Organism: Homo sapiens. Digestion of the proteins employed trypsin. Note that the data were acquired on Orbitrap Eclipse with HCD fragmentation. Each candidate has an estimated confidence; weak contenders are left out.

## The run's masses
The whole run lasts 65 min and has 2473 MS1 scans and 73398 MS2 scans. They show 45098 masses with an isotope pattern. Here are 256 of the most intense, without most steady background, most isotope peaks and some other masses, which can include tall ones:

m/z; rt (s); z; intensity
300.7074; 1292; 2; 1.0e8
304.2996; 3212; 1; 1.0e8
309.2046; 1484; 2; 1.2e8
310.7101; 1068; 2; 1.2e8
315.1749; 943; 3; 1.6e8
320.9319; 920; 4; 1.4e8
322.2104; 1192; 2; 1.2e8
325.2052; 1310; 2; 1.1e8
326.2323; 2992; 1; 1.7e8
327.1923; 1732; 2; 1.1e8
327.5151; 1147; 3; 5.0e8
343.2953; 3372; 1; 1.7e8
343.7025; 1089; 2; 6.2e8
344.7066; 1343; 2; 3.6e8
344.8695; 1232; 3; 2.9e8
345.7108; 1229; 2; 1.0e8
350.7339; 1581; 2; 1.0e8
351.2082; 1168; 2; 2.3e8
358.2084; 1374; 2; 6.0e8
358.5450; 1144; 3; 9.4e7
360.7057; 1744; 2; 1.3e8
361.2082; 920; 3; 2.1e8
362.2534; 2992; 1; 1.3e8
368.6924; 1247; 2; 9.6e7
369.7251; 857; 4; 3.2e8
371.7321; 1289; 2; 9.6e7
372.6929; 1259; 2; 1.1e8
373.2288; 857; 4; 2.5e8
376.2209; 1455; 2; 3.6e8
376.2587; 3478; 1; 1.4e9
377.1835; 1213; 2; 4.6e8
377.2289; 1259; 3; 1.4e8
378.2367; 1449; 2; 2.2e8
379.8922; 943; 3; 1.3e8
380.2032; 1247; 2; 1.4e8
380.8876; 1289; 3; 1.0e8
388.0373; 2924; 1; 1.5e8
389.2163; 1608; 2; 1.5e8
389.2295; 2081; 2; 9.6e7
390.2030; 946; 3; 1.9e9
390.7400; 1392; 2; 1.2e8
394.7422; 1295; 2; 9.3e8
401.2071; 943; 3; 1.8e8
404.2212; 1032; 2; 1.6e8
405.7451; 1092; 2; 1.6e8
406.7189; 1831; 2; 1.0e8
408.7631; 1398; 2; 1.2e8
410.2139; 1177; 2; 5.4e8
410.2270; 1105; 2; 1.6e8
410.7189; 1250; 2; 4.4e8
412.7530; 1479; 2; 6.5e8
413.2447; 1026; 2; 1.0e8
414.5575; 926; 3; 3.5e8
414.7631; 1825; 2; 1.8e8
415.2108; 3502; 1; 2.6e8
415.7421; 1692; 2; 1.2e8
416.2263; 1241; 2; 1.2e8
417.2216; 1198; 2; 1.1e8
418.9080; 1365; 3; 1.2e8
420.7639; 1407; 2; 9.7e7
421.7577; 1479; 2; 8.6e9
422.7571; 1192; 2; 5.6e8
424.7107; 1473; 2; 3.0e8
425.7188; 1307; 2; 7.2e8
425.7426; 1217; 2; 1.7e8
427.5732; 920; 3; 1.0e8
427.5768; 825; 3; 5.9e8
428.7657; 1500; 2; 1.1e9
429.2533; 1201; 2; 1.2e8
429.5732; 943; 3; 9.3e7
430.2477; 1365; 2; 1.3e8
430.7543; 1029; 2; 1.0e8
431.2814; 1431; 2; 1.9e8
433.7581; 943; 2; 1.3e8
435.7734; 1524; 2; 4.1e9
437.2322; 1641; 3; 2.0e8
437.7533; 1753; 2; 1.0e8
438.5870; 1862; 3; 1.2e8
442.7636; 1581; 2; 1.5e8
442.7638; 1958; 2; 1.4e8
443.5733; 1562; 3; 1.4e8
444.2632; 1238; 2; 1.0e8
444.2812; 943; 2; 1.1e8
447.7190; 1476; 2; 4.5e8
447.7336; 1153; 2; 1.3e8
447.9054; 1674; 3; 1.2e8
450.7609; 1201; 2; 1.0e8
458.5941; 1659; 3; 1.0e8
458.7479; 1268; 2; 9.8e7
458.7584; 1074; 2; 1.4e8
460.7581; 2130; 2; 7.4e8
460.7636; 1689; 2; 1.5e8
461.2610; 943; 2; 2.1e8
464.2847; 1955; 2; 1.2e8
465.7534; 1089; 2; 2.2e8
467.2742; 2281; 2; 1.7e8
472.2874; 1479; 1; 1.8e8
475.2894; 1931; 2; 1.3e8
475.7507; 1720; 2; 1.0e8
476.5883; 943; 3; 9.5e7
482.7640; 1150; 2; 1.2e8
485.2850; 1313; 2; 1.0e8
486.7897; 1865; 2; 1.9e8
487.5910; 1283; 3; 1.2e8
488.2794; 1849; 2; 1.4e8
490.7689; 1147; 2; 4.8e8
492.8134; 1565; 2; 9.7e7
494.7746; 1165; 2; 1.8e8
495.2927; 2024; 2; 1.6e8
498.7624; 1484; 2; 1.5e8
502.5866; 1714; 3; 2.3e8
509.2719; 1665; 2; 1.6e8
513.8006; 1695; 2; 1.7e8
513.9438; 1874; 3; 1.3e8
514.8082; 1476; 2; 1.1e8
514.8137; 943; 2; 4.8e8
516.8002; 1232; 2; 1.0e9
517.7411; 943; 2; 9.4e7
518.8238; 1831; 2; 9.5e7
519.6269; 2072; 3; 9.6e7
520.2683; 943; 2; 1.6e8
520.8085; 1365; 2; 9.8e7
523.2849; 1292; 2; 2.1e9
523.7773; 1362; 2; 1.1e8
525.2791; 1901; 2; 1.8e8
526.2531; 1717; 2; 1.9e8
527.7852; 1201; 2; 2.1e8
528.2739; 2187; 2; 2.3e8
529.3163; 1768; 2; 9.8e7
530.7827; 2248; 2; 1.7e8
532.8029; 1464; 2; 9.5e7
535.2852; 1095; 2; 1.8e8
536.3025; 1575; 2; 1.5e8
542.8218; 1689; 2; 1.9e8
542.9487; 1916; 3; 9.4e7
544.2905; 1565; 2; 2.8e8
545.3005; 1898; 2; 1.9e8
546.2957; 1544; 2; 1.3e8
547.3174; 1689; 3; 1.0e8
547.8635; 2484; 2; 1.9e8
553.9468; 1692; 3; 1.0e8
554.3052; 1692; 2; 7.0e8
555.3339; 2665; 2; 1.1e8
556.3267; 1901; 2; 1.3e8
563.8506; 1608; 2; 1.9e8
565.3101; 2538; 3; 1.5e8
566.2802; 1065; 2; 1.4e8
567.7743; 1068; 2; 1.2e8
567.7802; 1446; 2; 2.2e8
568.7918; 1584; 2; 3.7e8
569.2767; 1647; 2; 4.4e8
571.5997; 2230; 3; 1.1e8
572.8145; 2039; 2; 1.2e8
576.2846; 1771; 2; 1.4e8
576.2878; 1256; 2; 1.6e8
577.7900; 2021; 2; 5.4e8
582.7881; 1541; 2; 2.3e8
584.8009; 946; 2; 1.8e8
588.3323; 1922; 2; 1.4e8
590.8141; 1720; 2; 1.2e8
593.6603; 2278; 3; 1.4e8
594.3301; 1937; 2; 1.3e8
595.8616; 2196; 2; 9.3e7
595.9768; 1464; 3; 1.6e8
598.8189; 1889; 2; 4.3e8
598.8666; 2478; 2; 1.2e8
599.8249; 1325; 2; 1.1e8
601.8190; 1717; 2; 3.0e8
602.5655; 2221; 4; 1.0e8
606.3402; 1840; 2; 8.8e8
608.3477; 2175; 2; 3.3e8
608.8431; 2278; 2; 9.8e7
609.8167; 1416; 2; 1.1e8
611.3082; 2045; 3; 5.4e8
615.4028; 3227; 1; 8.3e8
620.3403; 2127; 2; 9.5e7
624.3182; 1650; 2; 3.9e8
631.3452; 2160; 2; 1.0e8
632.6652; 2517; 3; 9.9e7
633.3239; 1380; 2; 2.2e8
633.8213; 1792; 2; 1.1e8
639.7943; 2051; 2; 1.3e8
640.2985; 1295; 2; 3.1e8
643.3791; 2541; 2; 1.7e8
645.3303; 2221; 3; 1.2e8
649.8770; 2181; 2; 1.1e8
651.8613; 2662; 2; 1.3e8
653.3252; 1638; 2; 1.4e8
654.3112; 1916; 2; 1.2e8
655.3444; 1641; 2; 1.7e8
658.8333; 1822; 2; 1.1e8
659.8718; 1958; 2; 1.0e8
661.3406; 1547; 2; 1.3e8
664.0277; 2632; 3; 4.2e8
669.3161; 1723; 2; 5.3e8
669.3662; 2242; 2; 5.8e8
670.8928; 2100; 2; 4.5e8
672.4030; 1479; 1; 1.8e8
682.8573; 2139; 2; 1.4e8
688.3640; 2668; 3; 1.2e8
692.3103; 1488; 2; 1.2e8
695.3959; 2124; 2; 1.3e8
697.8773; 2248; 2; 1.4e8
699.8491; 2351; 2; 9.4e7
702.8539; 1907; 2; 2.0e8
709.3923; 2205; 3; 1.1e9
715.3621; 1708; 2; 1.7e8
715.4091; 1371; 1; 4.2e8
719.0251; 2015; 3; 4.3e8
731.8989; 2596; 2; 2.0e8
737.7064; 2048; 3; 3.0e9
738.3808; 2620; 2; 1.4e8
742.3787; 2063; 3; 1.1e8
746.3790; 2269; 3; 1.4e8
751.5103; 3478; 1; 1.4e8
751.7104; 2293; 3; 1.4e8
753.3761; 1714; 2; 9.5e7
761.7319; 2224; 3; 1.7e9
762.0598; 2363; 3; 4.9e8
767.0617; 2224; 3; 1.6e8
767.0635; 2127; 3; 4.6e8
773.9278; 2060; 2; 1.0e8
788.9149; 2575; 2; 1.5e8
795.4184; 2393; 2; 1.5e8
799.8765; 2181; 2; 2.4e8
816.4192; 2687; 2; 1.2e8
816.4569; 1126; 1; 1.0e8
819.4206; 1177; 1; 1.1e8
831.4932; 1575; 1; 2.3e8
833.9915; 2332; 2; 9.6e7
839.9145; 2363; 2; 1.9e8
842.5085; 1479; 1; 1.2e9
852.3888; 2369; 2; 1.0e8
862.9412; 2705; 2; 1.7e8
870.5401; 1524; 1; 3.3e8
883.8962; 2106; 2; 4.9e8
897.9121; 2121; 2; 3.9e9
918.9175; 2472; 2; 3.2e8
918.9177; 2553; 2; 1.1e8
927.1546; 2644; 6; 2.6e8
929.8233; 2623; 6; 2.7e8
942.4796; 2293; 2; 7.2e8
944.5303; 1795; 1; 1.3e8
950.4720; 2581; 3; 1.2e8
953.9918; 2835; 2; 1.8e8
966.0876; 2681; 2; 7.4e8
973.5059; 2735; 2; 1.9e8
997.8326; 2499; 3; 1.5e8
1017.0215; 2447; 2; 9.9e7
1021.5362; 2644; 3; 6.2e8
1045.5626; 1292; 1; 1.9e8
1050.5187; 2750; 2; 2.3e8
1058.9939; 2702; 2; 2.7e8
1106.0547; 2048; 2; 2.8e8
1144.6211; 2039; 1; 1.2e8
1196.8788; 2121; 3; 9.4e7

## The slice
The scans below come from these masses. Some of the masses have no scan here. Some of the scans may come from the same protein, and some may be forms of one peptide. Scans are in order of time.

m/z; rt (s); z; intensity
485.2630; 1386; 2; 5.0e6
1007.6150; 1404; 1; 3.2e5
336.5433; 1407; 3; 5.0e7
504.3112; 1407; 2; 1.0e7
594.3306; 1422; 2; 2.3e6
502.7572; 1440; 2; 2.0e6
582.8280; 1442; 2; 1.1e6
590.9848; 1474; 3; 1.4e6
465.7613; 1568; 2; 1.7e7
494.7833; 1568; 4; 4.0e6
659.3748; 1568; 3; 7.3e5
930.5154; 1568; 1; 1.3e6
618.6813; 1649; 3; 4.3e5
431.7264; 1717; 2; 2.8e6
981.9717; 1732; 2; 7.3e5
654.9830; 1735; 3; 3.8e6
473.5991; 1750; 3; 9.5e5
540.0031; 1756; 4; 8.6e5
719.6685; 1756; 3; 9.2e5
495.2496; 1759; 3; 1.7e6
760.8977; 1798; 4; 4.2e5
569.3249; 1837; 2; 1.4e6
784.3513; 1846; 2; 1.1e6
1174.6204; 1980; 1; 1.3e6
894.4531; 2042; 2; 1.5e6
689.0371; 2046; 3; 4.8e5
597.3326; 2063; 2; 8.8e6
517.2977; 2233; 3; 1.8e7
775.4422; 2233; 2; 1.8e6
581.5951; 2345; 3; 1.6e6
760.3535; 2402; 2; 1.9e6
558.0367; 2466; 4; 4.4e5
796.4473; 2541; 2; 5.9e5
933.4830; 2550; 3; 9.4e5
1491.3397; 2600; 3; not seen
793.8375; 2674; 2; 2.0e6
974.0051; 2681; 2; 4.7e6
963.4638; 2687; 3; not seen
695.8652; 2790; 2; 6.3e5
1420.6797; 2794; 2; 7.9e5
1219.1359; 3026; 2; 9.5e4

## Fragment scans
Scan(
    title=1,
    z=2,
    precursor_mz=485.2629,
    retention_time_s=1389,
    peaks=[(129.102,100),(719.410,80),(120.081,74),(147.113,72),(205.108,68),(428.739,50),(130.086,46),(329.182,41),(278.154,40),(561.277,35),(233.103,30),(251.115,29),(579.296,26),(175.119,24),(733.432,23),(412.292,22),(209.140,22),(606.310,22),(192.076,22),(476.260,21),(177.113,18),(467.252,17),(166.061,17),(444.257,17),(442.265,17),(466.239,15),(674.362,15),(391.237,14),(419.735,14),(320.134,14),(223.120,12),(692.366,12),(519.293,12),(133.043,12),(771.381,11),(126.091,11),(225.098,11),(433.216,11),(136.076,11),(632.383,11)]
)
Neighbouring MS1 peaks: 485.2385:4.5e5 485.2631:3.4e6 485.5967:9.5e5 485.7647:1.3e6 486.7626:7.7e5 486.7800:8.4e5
Ion assignments:
129.102 → y1-18
130.086 → y1-17
147.113 → y1
223.120 → a2
225.098 → internal HS
233.103 → b2-18
251.115 → b2
278.154 → y2
320.134 → b3-18
329.182 → internal SIQ
391.237 → y3
419.735 → y7-18^2
428.739 → y7^2
433.216 → b4-18
442.265 → internal SIQI
466.239 → internal HSIQ
476.260 → precursor-18^2
519.293 → y4
561.277 → b5-18
579.296 → b5
632.383 → y5
674.362 → b6-18
692.366 → b6
719.410 → y6
ID: [Acetyl]-AHSIQIMK [strong, 90%]

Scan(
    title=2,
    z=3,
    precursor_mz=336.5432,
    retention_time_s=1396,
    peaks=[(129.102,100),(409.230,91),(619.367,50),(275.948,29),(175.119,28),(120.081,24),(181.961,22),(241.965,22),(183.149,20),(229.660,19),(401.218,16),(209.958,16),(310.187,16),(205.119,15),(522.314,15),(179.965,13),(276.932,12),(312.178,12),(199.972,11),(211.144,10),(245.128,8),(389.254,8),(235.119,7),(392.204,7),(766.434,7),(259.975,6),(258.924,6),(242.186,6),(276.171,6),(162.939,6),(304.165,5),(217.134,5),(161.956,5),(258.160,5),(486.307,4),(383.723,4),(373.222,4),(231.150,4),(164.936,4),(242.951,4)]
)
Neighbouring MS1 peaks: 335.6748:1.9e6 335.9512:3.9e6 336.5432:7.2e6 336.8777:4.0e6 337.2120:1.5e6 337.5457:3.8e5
Ion assignments:
120.081 → Imm-F
175.119 → y1
183.149 → internal PL-28
205.119 → y3^2
211.144 → internal PL
217.134 → internal FP-28
235.119 → internal PH
242.186 → b2
245.128 → internal FP
276.171 → internal KF
310.187 → y5^2
312.178 → y2
373.222 → internal KFP
383.723 → y6^2
389.254 → b3
392.204 → y3-17
409.230 → y3
486.307 → b4
522.314 → y4
619.367 → y5
766.434 → y6
ID: IKFPLPHR [very strong, 99%]

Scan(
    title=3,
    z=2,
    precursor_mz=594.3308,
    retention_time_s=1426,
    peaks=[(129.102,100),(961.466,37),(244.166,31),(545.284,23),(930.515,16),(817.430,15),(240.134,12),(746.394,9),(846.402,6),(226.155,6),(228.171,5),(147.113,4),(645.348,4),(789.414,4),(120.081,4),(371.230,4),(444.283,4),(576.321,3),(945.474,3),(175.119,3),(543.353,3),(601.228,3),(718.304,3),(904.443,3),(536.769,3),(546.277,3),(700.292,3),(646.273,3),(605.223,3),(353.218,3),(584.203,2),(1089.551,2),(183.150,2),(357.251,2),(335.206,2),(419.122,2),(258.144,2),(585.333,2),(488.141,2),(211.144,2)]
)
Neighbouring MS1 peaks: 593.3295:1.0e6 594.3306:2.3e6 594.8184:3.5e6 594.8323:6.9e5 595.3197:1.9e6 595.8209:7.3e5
Ion assignments:
175.119 → y1
240.134 → b2-18
258.144 → b2
353.218 → b3-18
371.230 → b3
546.277 → y4
645.348 → y5
746.394 → y6
817.430 → y7
930.515 → y8
ID: EKLATVNWAR [very strong, 99%]
Further peaks fit a co-eluting peptide: VKGDMDVSLPK (2+, m/z 594.82): y1 147.113, b2 228.171, y2 244.166, y3 357.251, y4 444.283, y5 543.353, y7 789.414, y8 904.443, b9 945.474, y9 961.466

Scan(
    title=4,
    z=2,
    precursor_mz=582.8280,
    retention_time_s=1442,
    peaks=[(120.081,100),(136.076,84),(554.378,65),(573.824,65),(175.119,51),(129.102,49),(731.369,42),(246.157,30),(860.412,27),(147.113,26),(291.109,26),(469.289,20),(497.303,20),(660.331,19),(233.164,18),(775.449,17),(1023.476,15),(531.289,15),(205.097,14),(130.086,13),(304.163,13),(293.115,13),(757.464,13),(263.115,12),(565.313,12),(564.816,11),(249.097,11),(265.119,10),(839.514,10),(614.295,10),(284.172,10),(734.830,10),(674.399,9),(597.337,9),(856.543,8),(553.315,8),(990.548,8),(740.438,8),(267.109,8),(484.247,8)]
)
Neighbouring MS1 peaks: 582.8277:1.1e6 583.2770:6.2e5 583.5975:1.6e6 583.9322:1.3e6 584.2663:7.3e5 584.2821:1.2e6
Ion assignments:
175.119 → y1
291.109 → b2-18
497.303 → y8^2
573.824 → precursor-18^2
740.438 → y6-17
757.464 → y6
839.514 → y7-17
856.543 → y7
990.548 → b8
ID: [Acetyl]-EHVIEALRR [moderate, 70%]

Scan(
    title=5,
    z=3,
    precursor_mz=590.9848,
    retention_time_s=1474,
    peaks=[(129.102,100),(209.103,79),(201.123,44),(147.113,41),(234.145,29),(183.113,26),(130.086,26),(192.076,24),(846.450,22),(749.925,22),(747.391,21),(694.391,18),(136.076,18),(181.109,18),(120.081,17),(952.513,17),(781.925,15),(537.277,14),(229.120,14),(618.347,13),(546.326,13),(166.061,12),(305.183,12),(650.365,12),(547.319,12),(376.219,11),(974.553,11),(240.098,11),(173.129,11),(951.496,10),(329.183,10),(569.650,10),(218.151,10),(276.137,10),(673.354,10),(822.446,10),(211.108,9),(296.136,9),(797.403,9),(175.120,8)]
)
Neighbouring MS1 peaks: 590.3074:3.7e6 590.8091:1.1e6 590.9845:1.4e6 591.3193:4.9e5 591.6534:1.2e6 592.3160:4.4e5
Ion assignments:
129.102 → y1-18
130.086 → y1-17
147.113 → y1
173.129 → internal SI-28
181.109 → a2
183.113 → internal SI-18
201.123 → internal SI
209.103 → b2
211.108 → internal VE-18
229.120 → internal VE
234.145 → y2
276.137 → internal M[Oxidation]K
296.136 → b3
305.183 → y3
329.183 → internal SIQ
376.219 → y4
537.277 → b5
569.650 → precursor-64^3
618.347 → y6
650.365 → b6
673.354 → y12-17^2
747.391 → y7
749.925 → y14-64^2
781.925 → y14^2
797.403 → b7
846.450 → y8
974.553 → y9
ID: AHSIQIM[Oxidation]KVEEIAASK [very strong, 99%]

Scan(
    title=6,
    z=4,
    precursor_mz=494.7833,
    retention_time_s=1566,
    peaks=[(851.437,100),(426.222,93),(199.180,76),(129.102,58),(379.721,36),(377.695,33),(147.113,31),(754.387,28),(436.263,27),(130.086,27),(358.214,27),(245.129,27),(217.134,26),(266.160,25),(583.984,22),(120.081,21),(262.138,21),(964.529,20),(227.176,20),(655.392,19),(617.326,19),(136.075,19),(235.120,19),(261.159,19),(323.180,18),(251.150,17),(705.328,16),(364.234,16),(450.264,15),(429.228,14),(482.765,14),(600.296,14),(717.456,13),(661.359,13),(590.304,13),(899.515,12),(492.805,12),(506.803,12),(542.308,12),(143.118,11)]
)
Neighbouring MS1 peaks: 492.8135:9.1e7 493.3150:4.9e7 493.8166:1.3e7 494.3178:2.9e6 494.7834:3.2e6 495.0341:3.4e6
Ion assignments:
120.081 → Imm-F
129.102 → y1-18
130.086 → y1-17
136.075 → Imm-Y
147.113 → y1
199.180 → a2
217.134 → internal PF-28
227.176 → b2
235.120 → internal PH
245.129 → internal PF
251.150 → internal LH
261.159 → internal FI
262.138 → y2
266.160 → internal HK
358.214 → internal PFI
364.234 → b3
377.695 → y6^2
426.222 → y7^2
429.228 → internal HKY
450.264 → b7^2
482.765 → y8^2
506.803 → b8^2
542.308 → internal LHKY
583.984 → y14^3
590.304 → internal PHQQV
600.296 → y5-17
617.326 → y5
655.392 → b5
661.359 → y11^2
705.328 → internal PHQQVD
754.387 → y6
851.437 → y7
899.515 → b7
964.529 → y8
ID: LLHKYPFILPHQQVDK [very strong, 99%]

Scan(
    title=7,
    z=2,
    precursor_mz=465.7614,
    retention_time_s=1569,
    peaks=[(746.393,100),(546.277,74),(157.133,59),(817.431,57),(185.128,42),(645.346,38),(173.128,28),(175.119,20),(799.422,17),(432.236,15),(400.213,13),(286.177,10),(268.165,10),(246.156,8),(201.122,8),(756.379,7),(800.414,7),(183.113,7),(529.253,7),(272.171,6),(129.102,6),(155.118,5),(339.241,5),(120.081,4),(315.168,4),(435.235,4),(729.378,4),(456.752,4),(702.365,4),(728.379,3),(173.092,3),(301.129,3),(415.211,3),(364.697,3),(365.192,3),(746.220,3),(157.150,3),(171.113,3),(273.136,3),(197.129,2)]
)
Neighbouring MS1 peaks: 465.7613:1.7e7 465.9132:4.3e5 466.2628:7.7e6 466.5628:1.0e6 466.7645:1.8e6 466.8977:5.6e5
Relative to scan 3, the neutral mass is about 257.14 Da lighter. Shared peaks include scan 3's y1, y4, y5, y6 and y7.
Ion assignments:
157.133 → a2
173.092 → internal AT
173.128 → internal TV-28
175.119 → y1
183.113 → internal TV-18
185.128 → b2
201.122 → internal TV
246.156 → y2
268.165 → b3-18
273.136 → internal NW-28
286.177 → b3
301.129 → internal NW
315.168 → internal TVN
364.697 → y6-18^2
400.213 → y7-18^2
415.211 → y3-17
432.236 → y3
456.752 → precursor-18^2
529.253 → y4-17
546.277 → y4
645.346 → y5
728.379 → y6-18
746.393 → y6
799.422 → y7-18
817.431 → y7
ID: LATVNWAR [very strong, 99%]

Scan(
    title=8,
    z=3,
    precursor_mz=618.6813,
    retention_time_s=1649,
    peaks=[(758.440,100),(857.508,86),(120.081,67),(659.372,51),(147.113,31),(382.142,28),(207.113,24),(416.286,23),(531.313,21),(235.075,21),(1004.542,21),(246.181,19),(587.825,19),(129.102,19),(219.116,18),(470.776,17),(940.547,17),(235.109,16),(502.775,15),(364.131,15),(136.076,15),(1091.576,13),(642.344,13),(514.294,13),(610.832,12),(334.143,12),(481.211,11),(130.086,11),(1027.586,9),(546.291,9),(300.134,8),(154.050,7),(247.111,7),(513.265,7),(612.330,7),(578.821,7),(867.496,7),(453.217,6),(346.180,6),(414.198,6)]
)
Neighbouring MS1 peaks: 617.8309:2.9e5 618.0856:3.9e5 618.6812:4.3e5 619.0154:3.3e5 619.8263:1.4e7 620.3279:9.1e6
Ion assignments:
120.081 → Imm-F
129.102 → y1-18
130.086 → y1-17
136.076 → Imm-Y
147.113 → y1
610.832 → y11^2
612.330 → b10^2
ID: YPFILPHQQVDKGAIK [weak, 60%]

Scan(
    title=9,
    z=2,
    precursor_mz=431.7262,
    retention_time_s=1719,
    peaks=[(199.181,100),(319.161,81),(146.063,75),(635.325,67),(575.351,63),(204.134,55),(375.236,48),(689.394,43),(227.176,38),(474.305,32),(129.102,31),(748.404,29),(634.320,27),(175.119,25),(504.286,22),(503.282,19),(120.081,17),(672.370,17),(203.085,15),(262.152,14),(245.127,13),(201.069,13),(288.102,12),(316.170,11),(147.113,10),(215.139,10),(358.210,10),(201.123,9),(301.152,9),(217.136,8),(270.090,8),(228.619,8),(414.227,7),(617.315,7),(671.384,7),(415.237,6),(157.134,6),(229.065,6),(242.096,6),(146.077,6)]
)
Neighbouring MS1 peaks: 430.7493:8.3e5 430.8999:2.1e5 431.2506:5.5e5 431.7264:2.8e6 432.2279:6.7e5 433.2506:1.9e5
Ion assignments:
146.063 → a1
175.119 → y1
245.127 → y2-17
262.152 → y2
270.090 → b2-18
288.102 → b2
358.210 → y3-17
375.236 → y3
474.305 → y4
575.351 → y5
671.384 → y6-18
672.370 → y6-17
689.394 → y6
ID: [Acetyl]-MNTVLSR [very strong, 99%]

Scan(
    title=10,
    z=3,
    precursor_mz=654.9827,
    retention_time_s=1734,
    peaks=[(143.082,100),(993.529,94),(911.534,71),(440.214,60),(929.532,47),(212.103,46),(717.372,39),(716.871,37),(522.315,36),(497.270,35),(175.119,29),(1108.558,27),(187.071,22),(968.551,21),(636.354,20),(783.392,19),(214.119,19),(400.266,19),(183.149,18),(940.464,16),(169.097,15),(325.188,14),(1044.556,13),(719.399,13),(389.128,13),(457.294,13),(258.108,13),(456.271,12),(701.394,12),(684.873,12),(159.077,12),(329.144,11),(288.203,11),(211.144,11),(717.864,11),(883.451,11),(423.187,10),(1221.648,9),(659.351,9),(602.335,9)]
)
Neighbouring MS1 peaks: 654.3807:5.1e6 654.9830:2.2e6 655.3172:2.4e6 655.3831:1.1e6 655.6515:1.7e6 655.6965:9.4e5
Ion assignments:
143.082 → b2
159.077 → internal AD-28
175.119 → y1
183.149 → internal PL-28
187.071 → internal AD
211.144 → internal PL
212.103 → internal PN
214.119 → b3
258.108 → internal AAD
288.203 → y2
325.188 → internal PNL
329.144 → b4
389.128 → internal ADSD
440.214 → internal DPNL
497.270 → y8^2
522.315 → y4
636.354 → y5
684.873 → y12-64^2
716.871 → y12^2
717.372 → y12^2 iso1
719.399 → y6-64
783.392 → y6
929.532 → y8-64
993.529 → y8
1044.556 → y9-64
1108.558 → y9
1221.648 → y10
ID: AAADSDPNLDPLM[Oxidation]NPHIR [very strong, 99%]

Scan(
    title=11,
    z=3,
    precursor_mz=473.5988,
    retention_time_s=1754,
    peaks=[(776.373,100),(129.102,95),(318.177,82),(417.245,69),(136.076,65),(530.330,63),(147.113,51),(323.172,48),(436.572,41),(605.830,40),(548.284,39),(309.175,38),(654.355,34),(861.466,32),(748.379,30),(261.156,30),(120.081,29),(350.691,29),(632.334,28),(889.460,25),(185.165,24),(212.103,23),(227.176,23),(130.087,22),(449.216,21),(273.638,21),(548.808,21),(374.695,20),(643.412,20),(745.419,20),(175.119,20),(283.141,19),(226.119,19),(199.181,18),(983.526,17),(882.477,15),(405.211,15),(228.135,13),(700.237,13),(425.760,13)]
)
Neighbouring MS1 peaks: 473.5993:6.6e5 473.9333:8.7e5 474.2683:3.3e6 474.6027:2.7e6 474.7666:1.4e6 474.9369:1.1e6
Ion assignments:
129.102 → y1-18
130.087 → y1-17
136.076 → Imm-Y
147.113 → y1
199.181 → internal IL-28
227.176 → internal IL
261.156 → y2
318.177 → y3
323.172 → b5^2
417.245 → y4
449.216 → b3
530.330 → y5
548.284 → b4
643.412 → y6
748.379 → a6
776.373 → b6
861.466 → a7
889.460 → b7
ID: YERVPMILVGNK [very strong, 99%]
Further peaks fit a co-eluting peptide: LPNLTHLNLSGNK (3+, m/z 474.27): y4 405.211, y6 632.334, y7 745.419, y8 882.477, y9 983.526

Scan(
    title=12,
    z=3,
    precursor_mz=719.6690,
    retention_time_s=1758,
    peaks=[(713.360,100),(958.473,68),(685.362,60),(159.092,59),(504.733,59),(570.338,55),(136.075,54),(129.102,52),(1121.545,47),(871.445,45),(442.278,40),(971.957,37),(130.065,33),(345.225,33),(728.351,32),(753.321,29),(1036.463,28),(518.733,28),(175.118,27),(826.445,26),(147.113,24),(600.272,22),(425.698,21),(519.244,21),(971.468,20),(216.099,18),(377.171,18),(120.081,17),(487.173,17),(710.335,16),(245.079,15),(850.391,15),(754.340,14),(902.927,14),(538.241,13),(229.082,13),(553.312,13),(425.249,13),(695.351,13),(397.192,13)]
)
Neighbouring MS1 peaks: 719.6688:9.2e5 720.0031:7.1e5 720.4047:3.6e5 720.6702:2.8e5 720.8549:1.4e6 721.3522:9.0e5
Ion assignments:
136.075 → Imm-Y
159.092 → Imm-W
175.118 → y1
216.099 → b2
345.225 → y3
377.171 → b6^2
425.249 → y4-17
425.698 → b7^2
442.278 → y4
518.733 → b8^2
538.241 → internal HERD
553.312 → y5-17
570.338 → y5
600.272 → b9^2
685.362 → y6
753.321 → b6
850.391 → b7
871.445 → y7
902.927 → y14^2
958.473 → y8
971.468 → y15^2
1036.463 → b8
1121.545 → y9
ID: SQHERDPWYSWDQPGLR [very strong, 99%]

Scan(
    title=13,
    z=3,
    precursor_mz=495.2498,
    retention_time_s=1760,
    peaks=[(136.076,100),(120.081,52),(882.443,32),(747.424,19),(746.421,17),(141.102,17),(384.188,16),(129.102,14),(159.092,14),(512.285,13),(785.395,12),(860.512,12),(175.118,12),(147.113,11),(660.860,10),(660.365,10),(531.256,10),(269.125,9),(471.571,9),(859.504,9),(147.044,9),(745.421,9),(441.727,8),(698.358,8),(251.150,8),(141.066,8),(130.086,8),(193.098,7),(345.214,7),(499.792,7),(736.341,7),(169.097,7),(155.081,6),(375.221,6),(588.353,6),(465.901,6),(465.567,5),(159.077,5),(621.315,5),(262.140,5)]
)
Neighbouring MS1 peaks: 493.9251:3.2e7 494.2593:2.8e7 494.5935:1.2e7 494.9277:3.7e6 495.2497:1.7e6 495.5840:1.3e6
Ion assignments:
120.081 → Imm-F
129.102 → y1-18
130.086 → y1-17
141.102 → a2
147.113 → y1
159.092 → Imm-W
169.097 → b2
262.140 → y2
375.221 → y3
384.188 → internal PGTQ
441.727 → y7^2
471.571 → y12^3
512.285 → y4
531.256 → internal PGTQF
621.315 → internal PSWHL
698.358 → y5
736.341 → internal PSWHLD
785.395 → y6
882.443 → y7
ID: APGTQFPSWHLDK [very strong, 99%]

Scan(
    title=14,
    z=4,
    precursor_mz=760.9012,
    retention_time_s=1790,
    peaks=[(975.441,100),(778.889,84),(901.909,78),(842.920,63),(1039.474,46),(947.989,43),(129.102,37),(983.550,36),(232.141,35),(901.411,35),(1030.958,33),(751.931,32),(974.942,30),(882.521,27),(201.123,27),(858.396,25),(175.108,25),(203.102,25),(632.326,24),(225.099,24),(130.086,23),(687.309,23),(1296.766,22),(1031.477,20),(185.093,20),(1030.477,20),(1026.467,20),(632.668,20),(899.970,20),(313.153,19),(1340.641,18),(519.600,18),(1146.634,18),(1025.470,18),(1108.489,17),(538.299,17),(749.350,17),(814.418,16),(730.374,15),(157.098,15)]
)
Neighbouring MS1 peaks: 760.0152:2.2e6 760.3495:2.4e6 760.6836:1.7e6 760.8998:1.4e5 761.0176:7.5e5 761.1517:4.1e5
Ion assignments:
313.153 → internal PNT
519.600 → y15^3
538.299 → b9^2
632.326 → y19^3
730.374 → y14^2
778.889 → y15^2
814.418 → y16^2
842.920 → y17^2
947.989 → y19^2
1146.634 → b10
ID: EILHKEDLPAPLGAPNTGTAGDAEQALRR [weak, 60%]

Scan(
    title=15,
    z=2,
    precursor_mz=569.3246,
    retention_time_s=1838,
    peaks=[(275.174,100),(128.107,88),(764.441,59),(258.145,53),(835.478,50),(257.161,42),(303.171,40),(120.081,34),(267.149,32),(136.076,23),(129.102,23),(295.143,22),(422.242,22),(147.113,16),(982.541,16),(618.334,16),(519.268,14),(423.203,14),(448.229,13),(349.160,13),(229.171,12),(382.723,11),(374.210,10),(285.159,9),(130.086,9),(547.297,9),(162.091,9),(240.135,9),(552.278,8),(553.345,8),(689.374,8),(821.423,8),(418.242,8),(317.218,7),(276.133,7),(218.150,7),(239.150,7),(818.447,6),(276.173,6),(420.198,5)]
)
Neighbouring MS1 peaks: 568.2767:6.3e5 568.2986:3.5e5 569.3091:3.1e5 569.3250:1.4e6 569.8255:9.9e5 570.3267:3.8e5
Ion assignments:
120.081 → Imm-F
128.107 → a1
129.102 → y1-18
130.086 → y1-17
147.113 → y1
218.150 → y2
275.174 → a2
285.159 → b2-18
303.171 → b2
317.218 → y3
349.160 → internal PNH
374.210 → b3
382.723 → y7^2
418.242 → y8^2
420.198 → internal APNH
448.229 → internal PNHV
547.297 → internal PNHVV
553.345 → y5
618.334 → internal PNHVVA
764.441 → y7
818.447 → y8-17
821.423 → b7
835.478 → y8
982.541 → y9
ID: [Acetyl]-IFAPNHVVAK [moderate, 75%]

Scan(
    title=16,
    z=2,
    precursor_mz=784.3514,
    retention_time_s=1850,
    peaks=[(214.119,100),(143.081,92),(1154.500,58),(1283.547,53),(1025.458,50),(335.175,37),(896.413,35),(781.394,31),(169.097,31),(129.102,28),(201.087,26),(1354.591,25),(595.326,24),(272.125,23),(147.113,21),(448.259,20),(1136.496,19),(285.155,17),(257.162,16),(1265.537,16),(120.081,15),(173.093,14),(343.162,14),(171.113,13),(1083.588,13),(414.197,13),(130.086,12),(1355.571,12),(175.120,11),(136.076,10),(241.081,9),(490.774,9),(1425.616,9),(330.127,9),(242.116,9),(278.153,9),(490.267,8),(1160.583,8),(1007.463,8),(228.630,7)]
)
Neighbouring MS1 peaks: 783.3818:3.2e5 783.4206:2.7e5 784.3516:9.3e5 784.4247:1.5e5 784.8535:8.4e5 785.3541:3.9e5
Ion assignments:
120.081 → Imm-F
129.102 → y1-18
130.086 → y1-17
143.081 → b2
147.113 → y1
171.113 → internal LG
173.093 → internal AE-28
201.087 → internal AE
214.119 → b3
257.162 → a4
272.125 → internal AAE
278.153 → y2
285.155 → b4
330.127 → internal AEE
335.175 → y3
343.162 → internal AAAE
414.197 → b5
448.259 → y4
595.326 → y5
781.394 → y7
896.413 → y8
1025.458 → y9
1136.496 → y10-18
1154.500 → y10
1265.537 → y11-18
1283.547 → y11
1354.591 → y12
1425.616 → y13
ID: AAAAEEEDGEFLGMK [very strong, 99%]

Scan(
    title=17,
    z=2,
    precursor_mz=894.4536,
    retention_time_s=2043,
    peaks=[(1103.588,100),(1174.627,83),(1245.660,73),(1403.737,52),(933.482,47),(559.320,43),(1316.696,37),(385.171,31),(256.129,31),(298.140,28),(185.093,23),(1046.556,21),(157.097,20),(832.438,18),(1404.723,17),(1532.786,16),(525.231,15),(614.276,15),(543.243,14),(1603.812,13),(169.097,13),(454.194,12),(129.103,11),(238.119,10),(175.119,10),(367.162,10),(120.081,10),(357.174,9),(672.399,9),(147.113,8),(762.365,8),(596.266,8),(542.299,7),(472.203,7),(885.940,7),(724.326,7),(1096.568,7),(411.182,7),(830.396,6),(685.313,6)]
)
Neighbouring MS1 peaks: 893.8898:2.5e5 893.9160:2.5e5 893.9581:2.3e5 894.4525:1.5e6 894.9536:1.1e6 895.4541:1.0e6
Ion assignments:
157.097 → a2
169.097 → internal PA
175.119 → y1
185.093 → b2
238.119 → b3-18
256.129 → b3
298.140 → internal PAE
357.174 → a4
367.162 → b4-18
385.171 → b4
454.194 → b5-18
472.203 → b5
525.231 → b6-18
542.299 → y5-17
543.243 → b6
559.320 → y5
596.266 → b7-18
614.276 → b7
672.399 → y6
685.313 → b8
724.326 → b9-18
832.438 → y7
885.940 → precursor-17^2
933.482 → y8
1046.556 → y9
1103.588 → y10
1174.627 → y11
1245.660 → y12
1316.696 → y13
1403.737 → y14
1532.786 → y15
1603.812 → y16
ID: SPAESAAAGLTC[Carbamidomethyl]LPSVTR [very strong, 99%]

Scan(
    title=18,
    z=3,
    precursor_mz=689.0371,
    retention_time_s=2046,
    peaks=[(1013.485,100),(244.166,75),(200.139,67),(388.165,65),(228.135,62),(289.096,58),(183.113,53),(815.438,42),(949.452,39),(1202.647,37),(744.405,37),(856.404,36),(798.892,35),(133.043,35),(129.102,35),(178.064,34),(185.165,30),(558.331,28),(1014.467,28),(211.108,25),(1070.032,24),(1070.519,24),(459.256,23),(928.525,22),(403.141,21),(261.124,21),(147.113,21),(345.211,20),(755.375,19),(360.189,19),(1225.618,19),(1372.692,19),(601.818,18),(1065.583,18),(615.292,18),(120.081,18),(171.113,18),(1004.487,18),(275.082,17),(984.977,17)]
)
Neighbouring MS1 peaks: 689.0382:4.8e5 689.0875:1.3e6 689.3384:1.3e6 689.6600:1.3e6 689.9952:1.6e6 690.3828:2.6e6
Ion assignments:
129.102 → y1-18
147.113 → y1
200.139 → a2
211.108 → b2-17
228.135 → b2
360.189 → internal PYV
601.818 → y13^2
744.405 → b13-17^2
1202.647 → y13
ID: NLPYVYIPSKTDLGAAAGSK [weak, 60%]

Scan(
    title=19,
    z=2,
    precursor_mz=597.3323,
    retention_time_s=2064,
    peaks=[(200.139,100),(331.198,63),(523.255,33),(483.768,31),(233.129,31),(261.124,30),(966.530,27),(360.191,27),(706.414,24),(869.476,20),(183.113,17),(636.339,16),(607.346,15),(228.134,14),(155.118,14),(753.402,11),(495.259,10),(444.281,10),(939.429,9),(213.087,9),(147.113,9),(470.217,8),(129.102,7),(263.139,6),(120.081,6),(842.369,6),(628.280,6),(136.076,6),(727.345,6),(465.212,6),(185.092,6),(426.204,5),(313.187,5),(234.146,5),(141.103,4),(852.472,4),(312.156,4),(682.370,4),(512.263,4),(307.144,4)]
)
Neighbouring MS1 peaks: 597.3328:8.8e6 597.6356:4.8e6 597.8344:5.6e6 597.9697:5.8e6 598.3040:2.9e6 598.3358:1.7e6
Ion assignments:
129.102 → y1-18
136.076 → Imm-Y
147.113 → y1
185.092 → internal PS
200.139 → a2
228.134 → b2
233.129 → internal PY-28
234.146 → y2
261.124 → internal PY
263.139 → internal YV
313.187 → y3-18
331.198 → y3
360.191 → internal PYV
426.204 → internal YVY
444.281 → y4
483.768 → y8^2
523.255 → internal PYVY
607.346 → y5
636.339 → internal PYVYI
706.414 → y6
869.476 → y7
966.530 → y8
ID: NLPYVYIPSK [very strong, 99%]
Further peaks fit a co-eluting peptide: GFGHIGIAVPDVYSAC[Carbamidomethyl]K (3+, m/z 597.64): y2 307.144, y4 465.212, b5 512.263, y5 628.280, b7 682.370, y6 727.345, b8 753.402, y7 842.369, b9 852.472, y8 939.429

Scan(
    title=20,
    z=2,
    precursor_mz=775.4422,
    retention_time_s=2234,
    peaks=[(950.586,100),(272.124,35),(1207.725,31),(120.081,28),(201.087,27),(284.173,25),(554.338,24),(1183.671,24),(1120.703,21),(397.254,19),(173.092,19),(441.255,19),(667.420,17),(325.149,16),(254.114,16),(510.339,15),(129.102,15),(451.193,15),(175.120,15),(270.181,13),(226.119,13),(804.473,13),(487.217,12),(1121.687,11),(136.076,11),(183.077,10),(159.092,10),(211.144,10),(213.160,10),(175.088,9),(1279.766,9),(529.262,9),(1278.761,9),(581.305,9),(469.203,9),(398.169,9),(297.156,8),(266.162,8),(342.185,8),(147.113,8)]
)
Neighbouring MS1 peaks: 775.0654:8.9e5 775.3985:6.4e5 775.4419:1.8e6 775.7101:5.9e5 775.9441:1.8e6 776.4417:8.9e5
Ion assignments:
129.102 → y1-18
147.113 → y1
173.092 → a2
183.077 → b2-18
201.087 → b2
211.144 → internal LP
213.160 → internal VI
254.114 → b3-18
266.162 → y2-18
272.124 → b3
284.173 → y2
325.149 → b4-18
342.185 → internal PLM
397.254 → y3
441.255 → internal PLMV
469.203 → b6-18
487.217 → b6
510.339 → y4
554.338 → internal PLMVI
667.420 → internal PLMVII
950.586 → y8
1120.703 → y10
1207.725 → y11
1278.761 → y12
1279.766 → y12 iso1
ID: EAAASGLPLMVIIHK [very strong, 99%]

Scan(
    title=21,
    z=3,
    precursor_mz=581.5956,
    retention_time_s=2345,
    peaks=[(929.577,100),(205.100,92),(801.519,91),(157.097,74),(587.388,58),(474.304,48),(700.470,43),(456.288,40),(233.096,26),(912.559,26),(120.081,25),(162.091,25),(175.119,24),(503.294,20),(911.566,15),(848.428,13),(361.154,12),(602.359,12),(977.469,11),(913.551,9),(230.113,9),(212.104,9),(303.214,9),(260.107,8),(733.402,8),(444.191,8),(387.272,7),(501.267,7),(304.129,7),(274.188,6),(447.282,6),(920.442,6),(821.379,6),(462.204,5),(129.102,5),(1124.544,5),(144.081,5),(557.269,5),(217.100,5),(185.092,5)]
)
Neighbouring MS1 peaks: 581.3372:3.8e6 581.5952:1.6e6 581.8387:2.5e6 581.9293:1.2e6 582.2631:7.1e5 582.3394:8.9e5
Ion assignments:
120.081 → Imm-F
162.091 → a1
175.119 → y1
303.214 → y2
304.129 → b2
503.294 → y4
602.359 → y5
733.402 → y6
848.428 → y7
977.469 → y8
1124.544 → y9
ID: [Acetyl]-FNADEFEDMVAEKR [moderate, 70%]

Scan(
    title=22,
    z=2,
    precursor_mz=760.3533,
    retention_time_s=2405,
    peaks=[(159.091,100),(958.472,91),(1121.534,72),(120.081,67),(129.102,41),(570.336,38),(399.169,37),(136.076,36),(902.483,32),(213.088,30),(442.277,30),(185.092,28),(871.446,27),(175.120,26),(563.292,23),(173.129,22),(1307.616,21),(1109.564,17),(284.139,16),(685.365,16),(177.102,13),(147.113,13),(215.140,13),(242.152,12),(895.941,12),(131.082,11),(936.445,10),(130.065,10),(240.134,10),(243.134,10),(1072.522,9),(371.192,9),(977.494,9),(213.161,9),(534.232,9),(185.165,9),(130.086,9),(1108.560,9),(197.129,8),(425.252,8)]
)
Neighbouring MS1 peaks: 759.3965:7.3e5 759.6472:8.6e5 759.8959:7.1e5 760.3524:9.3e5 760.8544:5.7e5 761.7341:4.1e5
Compared with scan 12, the neutral mass is about 637.29 Da lighter. Shared peaks include that scan's y1, y4, y5, y6, y7, y8 and y9. Shifted by that mass: that scan's b8 to 399.169 (b3 here).
Ion assignments:
136.076 → Imm-Y
159.091 → Imm-W
175.120 → y1
185.092 → a2
213.088 → b2
284.139 → internal PW
399.169 → b3
425.252 → y4-17
442.277 → y4
534.232 → internal PWYS
570.336 → y5
685.365 → y6
871.446 → y7
958.472 → y8
1121.534 → y9
1307.616 → y10
ID: DPWYSWDQPGLR [very strong, 99%]

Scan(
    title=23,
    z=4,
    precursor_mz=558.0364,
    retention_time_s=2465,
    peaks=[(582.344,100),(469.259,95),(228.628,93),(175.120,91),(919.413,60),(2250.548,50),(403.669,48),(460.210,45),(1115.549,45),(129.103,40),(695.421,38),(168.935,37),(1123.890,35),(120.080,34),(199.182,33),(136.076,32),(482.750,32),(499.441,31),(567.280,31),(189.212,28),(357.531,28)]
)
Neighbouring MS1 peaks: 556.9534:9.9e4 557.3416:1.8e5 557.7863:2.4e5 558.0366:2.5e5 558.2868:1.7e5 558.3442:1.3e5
Ion assignments:
120.080 → Imm-F
175.120 → y1
403.669 → b6^2
460.210 → b7^2
469.259 → y3
567.280 → b9^2
582.344 → y4
695.421 → y5
919.413 → b7
1115.549 → b9-18
ID: C[Carbamidomethyl]HEHIEILTVN[Deamidated]GELLFFR as its M+1 isotope [strong, 90%]

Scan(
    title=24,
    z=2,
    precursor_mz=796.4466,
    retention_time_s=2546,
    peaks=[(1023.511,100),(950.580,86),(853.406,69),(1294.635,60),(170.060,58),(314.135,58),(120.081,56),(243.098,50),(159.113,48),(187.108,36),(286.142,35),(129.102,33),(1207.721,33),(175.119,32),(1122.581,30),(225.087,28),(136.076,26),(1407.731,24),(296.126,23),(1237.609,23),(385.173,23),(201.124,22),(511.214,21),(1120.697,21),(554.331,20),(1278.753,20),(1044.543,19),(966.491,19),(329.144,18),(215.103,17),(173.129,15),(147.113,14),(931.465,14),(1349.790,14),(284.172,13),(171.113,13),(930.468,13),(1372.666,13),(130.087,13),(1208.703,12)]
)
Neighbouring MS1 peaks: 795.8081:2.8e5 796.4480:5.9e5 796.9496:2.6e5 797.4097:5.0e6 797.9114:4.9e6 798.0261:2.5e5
Compared with scan 20, this peptide measures about 42.01 Da heavier. Recurring here: scan 20's y1, y2, y8, y10, y11 and y12. Shifted by that mass: scan 20's b2 to 243.098, b3 to 314.135.
Ion assignments:
129.102 → y1-18
130.087 → y1-17
147.113 → y1
215.103 → a2
225.087 → b2-18
243.098 → b2
284.172 → y2
286.142 → a3
296.126 → b3-18
314.135 → b3
385.173 → b4
511.214 → b6-18
950.580 → y8
1120.697 → y10
1207.721 → y11
1278.753 → y12
1349.790 → y13
ID: [Acetyl]-EAAASGLPLMVIIHK [moderate, 70%]

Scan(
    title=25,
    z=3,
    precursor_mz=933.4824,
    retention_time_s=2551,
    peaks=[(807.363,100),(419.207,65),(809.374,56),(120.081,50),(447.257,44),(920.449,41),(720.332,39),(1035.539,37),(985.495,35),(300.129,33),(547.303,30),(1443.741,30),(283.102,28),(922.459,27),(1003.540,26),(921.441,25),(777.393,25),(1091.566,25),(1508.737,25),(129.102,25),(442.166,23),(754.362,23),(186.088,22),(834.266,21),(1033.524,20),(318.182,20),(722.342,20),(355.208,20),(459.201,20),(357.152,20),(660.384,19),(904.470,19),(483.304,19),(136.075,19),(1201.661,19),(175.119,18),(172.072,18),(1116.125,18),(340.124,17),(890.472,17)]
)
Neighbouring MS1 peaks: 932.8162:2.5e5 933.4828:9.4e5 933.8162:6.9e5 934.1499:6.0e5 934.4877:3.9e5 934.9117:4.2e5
Ion assignments:
120.081 → Imm-F
136.075 → Imm-Y
172.072 → b2
175.119 → y1
283.102 → b3-17
300.129 → b3
318.182 → internal GFI
340.124 → b4-17
355.208 → y3-64
357.152 → b4
419.207 → y3
483.304 → y4-64
547.303 → y4
660.384 → y5
754.362 → y12^2
985.495 → y16^2
1033.524 → y8-17
1091.566 → y18^2
1443.741 → y12-64
ID: NGQGFILVYSLVNQQSFQDIKPM[Oxidation]R [strong, 90%]

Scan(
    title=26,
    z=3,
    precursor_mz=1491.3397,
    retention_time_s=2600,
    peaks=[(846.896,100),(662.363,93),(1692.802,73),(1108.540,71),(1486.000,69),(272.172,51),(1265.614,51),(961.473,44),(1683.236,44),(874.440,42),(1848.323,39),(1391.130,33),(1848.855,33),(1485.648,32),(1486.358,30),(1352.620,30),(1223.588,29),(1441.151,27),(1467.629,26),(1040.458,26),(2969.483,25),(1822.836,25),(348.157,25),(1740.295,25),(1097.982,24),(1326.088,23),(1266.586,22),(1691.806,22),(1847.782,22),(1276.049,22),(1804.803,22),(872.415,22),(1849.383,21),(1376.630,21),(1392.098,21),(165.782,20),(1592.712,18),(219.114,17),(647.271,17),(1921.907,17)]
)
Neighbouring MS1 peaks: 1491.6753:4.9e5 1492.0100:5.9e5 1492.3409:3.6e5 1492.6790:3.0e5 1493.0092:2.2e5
Ion assignments:
219.114 → b2
272.172 → y2
348.157 → b3
647.271 → b6-18
662.363 → y6
846.896 → y15^2
874.440 → y8
961.473 → y9
1040.458 → y18^2
1097.982 → y19^2
1108.540 → y10
1223.588 → y11
1276.049 → y22^2
1326.088 → b23^2
1352.620 → y12
1391.130 → y24^2
1467.629 → y13
1485.648 → precursor-17^3
1592.712 → b14
1683.236 → y29^2
1691.806 → b15
1692.802 → y15
1804.803 → b16-18
1822.836 → b16
1848.323 → b32^2
1921.907 → b17
ID: FAESTEISELSHNFVMVNLEDEEEPKDEDFSPDGGYIPR [very strong, 99%]

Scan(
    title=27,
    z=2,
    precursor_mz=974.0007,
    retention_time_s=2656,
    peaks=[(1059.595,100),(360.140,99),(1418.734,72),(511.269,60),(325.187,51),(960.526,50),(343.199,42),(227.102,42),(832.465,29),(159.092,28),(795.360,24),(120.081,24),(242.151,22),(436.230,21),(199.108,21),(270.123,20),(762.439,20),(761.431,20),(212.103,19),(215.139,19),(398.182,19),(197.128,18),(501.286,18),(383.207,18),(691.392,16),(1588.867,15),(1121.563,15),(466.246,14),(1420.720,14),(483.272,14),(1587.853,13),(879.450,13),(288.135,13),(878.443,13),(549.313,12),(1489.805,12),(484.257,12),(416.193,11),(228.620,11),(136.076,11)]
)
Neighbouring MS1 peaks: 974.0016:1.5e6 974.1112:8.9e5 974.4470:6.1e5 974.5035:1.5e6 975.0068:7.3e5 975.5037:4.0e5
Ion assignments:
159.092 → Imm-W
242.151 → b3
325.187 → b4-18
343.199 → b4
360.140 → y3
436.230 → internal HAQV
484.257 → internal WPSL
511.269 → b5-18
795.360 → y7
1121.563 → y11
1418.734 → y14
1587.853 → b16
1588.867 → b16 iso1
ID: GALTWPSLAAAIHAQVPED [strong, 90%]

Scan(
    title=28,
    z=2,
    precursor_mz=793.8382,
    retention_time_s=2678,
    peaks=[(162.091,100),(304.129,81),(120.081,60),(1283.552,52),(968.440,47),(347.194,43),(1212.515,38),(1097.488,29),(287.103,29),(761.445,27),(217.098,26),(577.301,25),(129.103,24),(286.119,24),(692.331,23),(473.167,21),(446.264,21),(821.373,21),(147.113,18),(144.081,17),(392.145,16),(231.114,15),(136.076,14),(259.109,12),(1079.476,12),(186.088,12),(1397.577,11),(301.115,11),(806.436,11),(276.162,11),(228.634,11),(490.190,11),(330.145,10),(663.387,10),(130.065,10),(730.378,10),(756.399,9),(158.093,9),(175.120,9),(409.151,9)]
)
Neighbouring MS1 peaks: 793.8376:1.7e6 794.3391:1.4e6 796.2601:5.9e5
Ion assignments:
120.081 → Imm-F
129.103 → y1-18
147.113 → y1
158.093 → internal NA-28
162.091 → a1
186.088 → internal NA
286.119 → b2-18
287.103 → b2-17
301.115 → internal NAD
304.129 → b2
347.194 → y3
392.145 → internal DEF
446.264 → y4
473.167 → b4-17
490.190 → b4
577.301 → y5
692.331 → y6
821.373 → y7
968.440 → y8
1079.476 → y9-18
1097.488 → y9
1212.515 → y10
1283.552 → y11
1397.577 → y12
ID: [Acetyl]-FNADEFEDMVAEK [very weak, 25%]

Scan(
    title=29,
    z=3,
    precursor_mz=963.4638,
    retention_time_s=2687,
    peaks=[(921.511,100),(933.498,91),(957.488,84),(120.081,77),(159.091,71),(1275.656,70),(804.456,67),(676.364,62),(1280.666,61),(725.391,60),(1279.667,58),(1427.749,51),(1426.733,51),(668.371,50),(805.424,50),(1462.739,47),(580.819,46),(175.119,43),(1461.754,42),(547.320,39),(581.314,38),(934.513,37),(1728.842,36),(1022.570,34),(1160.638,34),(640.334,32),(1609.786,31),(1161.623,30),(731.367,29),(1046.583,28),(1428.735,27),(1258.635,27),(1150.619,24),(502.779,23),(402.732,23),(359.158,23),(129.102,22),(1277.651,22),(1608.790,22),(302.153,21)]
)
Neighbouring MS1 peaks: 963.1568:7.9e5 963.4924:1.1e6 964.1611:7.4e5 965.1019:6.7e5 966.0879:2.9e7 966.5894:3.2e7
Ion assignments: nothing assigned
ID: no confident match

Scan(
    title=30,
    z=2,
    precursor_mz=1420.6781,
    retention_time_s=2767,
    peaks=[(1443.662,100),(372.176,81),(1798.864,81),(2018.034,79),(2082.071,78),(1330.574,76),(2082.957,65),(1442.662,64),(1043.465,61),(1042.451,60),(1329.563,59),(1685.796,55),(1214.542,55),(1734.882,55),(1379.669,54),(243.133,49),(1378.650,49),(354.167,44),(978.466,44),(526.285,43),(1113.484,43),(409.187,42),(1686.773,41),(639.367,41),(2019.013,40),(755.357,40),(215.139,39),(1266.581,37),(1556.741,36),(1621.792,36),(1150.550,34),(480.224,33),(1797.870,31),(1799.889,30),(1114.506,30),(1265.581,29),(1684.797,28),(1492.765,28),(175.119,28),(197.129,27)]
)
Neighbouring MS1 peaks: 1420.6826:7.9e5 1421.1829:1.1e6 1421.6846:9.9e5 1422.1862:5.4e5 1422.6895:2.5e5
Ion assignments:
175.119 → y1
215.139 → a2
243.133 → b2
354.167 → b3-18
372.176 → b3
409.187 → y3
480.224 → y4
526.285 → internal PSVLE
639.367 → internal PSVLEI
755.357 → y6
978.466 → y9-64
1042.451 → y9
1113.484 → y10
1150.550 → y11-64
1214.542 → y11
1265.581 → y12-64
1266.581 → y12-64 iso1
1329.563 → y12
1330.574 → y12 iso1
1378.650 → y13-64
1442.662 → y13
1443.662 → y13 iso1
1684.797 → y15
1685.796 → y15 iso1
1797.870 → y16
1798.864 → b17
ID: EIEVDSSPSVLEILDTAGTEQFASM[Oxidation]R [very strong, 99%]

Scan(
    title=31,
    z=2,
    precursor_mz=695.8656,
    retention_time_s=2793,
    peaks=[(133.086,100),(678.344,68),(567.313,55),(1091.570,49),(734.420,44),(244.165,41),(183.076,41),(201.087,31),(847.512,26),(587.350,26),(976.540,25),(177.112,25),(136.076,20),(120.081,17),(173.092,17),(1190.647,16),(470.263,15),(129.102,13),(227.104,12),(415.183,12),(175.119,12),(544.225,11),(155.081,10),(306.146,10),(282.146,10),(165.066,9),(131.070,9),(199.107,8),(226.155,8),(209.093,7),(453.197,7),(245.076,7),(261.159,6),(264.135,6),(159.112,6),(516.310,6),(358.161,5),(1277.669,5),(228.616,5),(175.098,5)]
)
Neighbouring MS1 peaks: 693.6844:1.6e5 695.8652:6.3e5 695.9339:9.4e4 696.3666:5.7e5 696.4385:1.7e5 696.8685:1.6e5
Ion assignments:
120.081 → Imm-F
173.092 → a2
175.119 → y1
183.076 → b2-18
201.087 → b2
245.076 → internal DE
261.159 → internal LF
282.146 → b3-18
358.161 → internal DEL
415.183 → b4
516.310 → y4
544.225 → b5
587.350 → y5
734.420 → y6
847.512 → y7
976.540 → y8
1091.570 → y9
1190.647 → y10
1277.669 → y11
ID: [Acetyl]-ASVDELFAEIVR [strong, 85%]

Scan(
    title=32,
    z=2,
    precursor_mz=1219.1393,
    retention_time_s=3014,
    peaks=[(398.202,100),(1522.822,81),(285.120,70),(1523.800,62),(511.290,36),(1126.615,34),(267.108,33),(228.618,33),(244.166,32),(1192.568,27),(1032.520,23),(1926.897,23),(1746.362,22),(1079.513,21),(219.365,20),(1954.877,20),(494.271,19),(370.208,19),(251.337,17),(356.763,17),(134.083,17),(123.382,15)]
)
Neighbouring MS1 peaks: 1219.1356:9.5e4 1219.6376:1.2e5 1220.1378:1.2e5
Ion assignments:
244.166 → y2
267.108 → b2-18
285.120 → b2
370.208 → a3
398.202 → b3
494.271 → b4-17
511.290 → b4
1126.615 → y9
1522.822 → y13
ID: [Acetyl]-NQLIEQFPGIEPWLNQIMPK [weak, 40%]

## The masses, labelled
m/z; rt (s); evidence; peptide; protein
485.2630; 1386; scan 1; [Acetyl]-AHSIQIMK; RPL18A
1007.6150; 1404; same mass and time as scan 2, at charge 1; IKFPLPHR; RPL18A
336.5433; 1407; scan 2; IKFPLPHR; RPL18A
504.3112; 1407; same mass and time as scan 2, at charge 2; IKFPLPHR; RPL18A
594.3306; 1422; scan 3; EKLATVNWAR; ZFPL1
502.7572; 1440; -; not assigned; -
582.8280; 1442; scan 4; [Acetyl]-EHVIEALRR (uncertain); RPL10 (or a close relative), if the peptide is right
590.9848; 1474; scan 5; AHSIQIM[Oxidation]KVEEIAASK; RPL18A
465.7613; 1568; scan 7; LATVNWAR; ZFPL1
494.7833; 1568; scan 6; LLHKYPFILPHQQVDK; MCTS1 (or a close relative)
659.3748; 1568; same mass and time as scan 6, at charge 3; LLHKYPFILPHQQVDK; MCTS1 (or a close relative)
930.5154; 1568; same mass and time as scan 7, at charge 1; LATVNWAR; ZFPL1
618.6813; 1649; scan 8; YPFILPHQQVDKGAIK (uncertain); MCTS1 (or a close relative), if the peptide is right
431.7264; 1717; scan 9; [Acetyl]-MNTVLSR; SPCS3
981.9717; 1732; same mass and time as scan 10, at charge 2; AAADSDPNLDPLM[Oxidation]NPHIR; ZFPL1
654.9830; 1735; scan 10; AAADSDPNLDPLM[Oxidation]NPHIR; ZFPL1
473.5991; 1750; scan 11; YERVPMILVGNK; RAP2B
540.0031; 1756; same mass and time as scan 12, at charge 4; SQHERDPWYSWDQPGLR; NDUFB8
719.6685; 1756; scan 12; SQHERDPWYSWDQPGLR; NDUFB8
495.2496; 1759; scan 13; APGTQFPSWHLDK; KLC3
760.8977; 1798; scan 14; EILHKEDLPAPLGAPNTGTAGDAEQALRR (uncertain); KLC3, if the peptide is right
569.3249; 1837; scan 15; [Acetyl]-IFAPNHVVAK (uncertain); RPL18A, if the peptide is right
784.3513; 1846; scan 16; AAAAEEEDGEFLGMK; YIPF3
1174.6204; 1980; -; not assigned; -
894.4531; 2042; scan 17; SPAESAAAGLTC[Carbamidomethyl]LPSVTR; SFT2D3
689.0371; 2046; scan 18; NLPYVYIPSKTDLGAAAGSK (uncertain); NHP2, if the peptide is right
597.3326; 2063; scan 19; NLPYVYIPSK; NHP2
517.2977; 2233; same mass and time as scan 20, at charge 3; EAAASGLPLMVIIHK; TXNDC12
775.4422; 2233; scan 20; EAAASGLPLMVIIHK; TXNDC12
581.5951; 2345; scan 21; [Acetyl]-FNADEFEDMVAEKR (uncertain); RPL10, if the peptide is right
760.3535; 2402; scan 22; DPWYSWDQPGLR; NDUFB8
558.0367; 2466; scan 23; C[Carbamidomethyl]HEHIEILTVN[Deamidated]GELLFFR as its M+1 isotope; MCTS1
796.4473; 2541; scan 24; [Acetyl]-EAAASGLPLMVIIHK (uncertain); TXNDC12, if the peptide is right
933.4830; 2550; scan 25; NGQGFILVYSLVNQQSFQDIKPM[Oxidation]R; RAP2B (or a close relative)
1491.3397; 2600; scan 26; FAESTEISELSHNFVMVNLEDEEEPKDEDFSPDGGYIPR; TXNDC12
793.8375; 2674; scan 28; [Acetyl]-FNADEFEDMVAEK (only a guess); RPL10, if the peptide is right
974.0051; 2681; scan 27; GALTWPSLAAAIHAQVPED; RNASEH2C
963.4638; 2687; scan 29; not assigned; -
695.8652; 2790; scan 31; [Acetyl]-ASVDELFAEIVR; RAP2B
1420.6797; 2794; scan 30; EIEVDSSPSVLEILDTAGTEQFASM[Oxidation]R; RAP2B (or a close relative)
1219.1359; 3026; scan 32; [Acetyl]-NQLIEQFPGIEPWLNQIMPK (only a guess); MCTS1, if the peptide is right

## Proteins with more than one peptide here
- Scans 1, 2 and 5: 3 peptides of Large ribosomal subunit protein eL20 (RPL18A, Q02543). These scans cover residues 121-136 and 150-157 of its 176 residues. Scan 15 may belong here too.
- Scans 3, 7 and 10: 3 peptides of Zinc finger protein-like 1 (ZFPL1, O95159). These scans cover residues 120-129 and 289-306 of its 310 residues.
- Scans 6 and 23: 2 peptides of Malignant T-cell-amplified sequence 1 (MCTS1, Q9ULC4). These scans cover residues 55-72 and 84-99 of its 181 residues. 1 of the peptides could also come from a close relative. Scans 8 and 32 may belong here too.
- Scans 11, 25, 30 and 31: 4 peptides of Ras-related protein Rap-2b (RAP2B, P61225). These scans cover residues 43-68, 74-97, 106-117 and 151-162 of its 183 residues. 2 of the peptides could also come from a close relative.
- Scans 12 and 22: 2 peptides of NADH dehydrogenase [ubiquinone] 1 beta subcomplex subunit 8, mitochondrial (NDUFB8, O95169). These scans cover residues 82-98 of its 186 residues.
- Scans 20 and 26: 2 peptides of Thioredoxin domain-containing protein 12 (TXNDC12, O95881). These scans cover residues 49-63 and 76-114 of its 172 residues. Scan 24 may belong here too.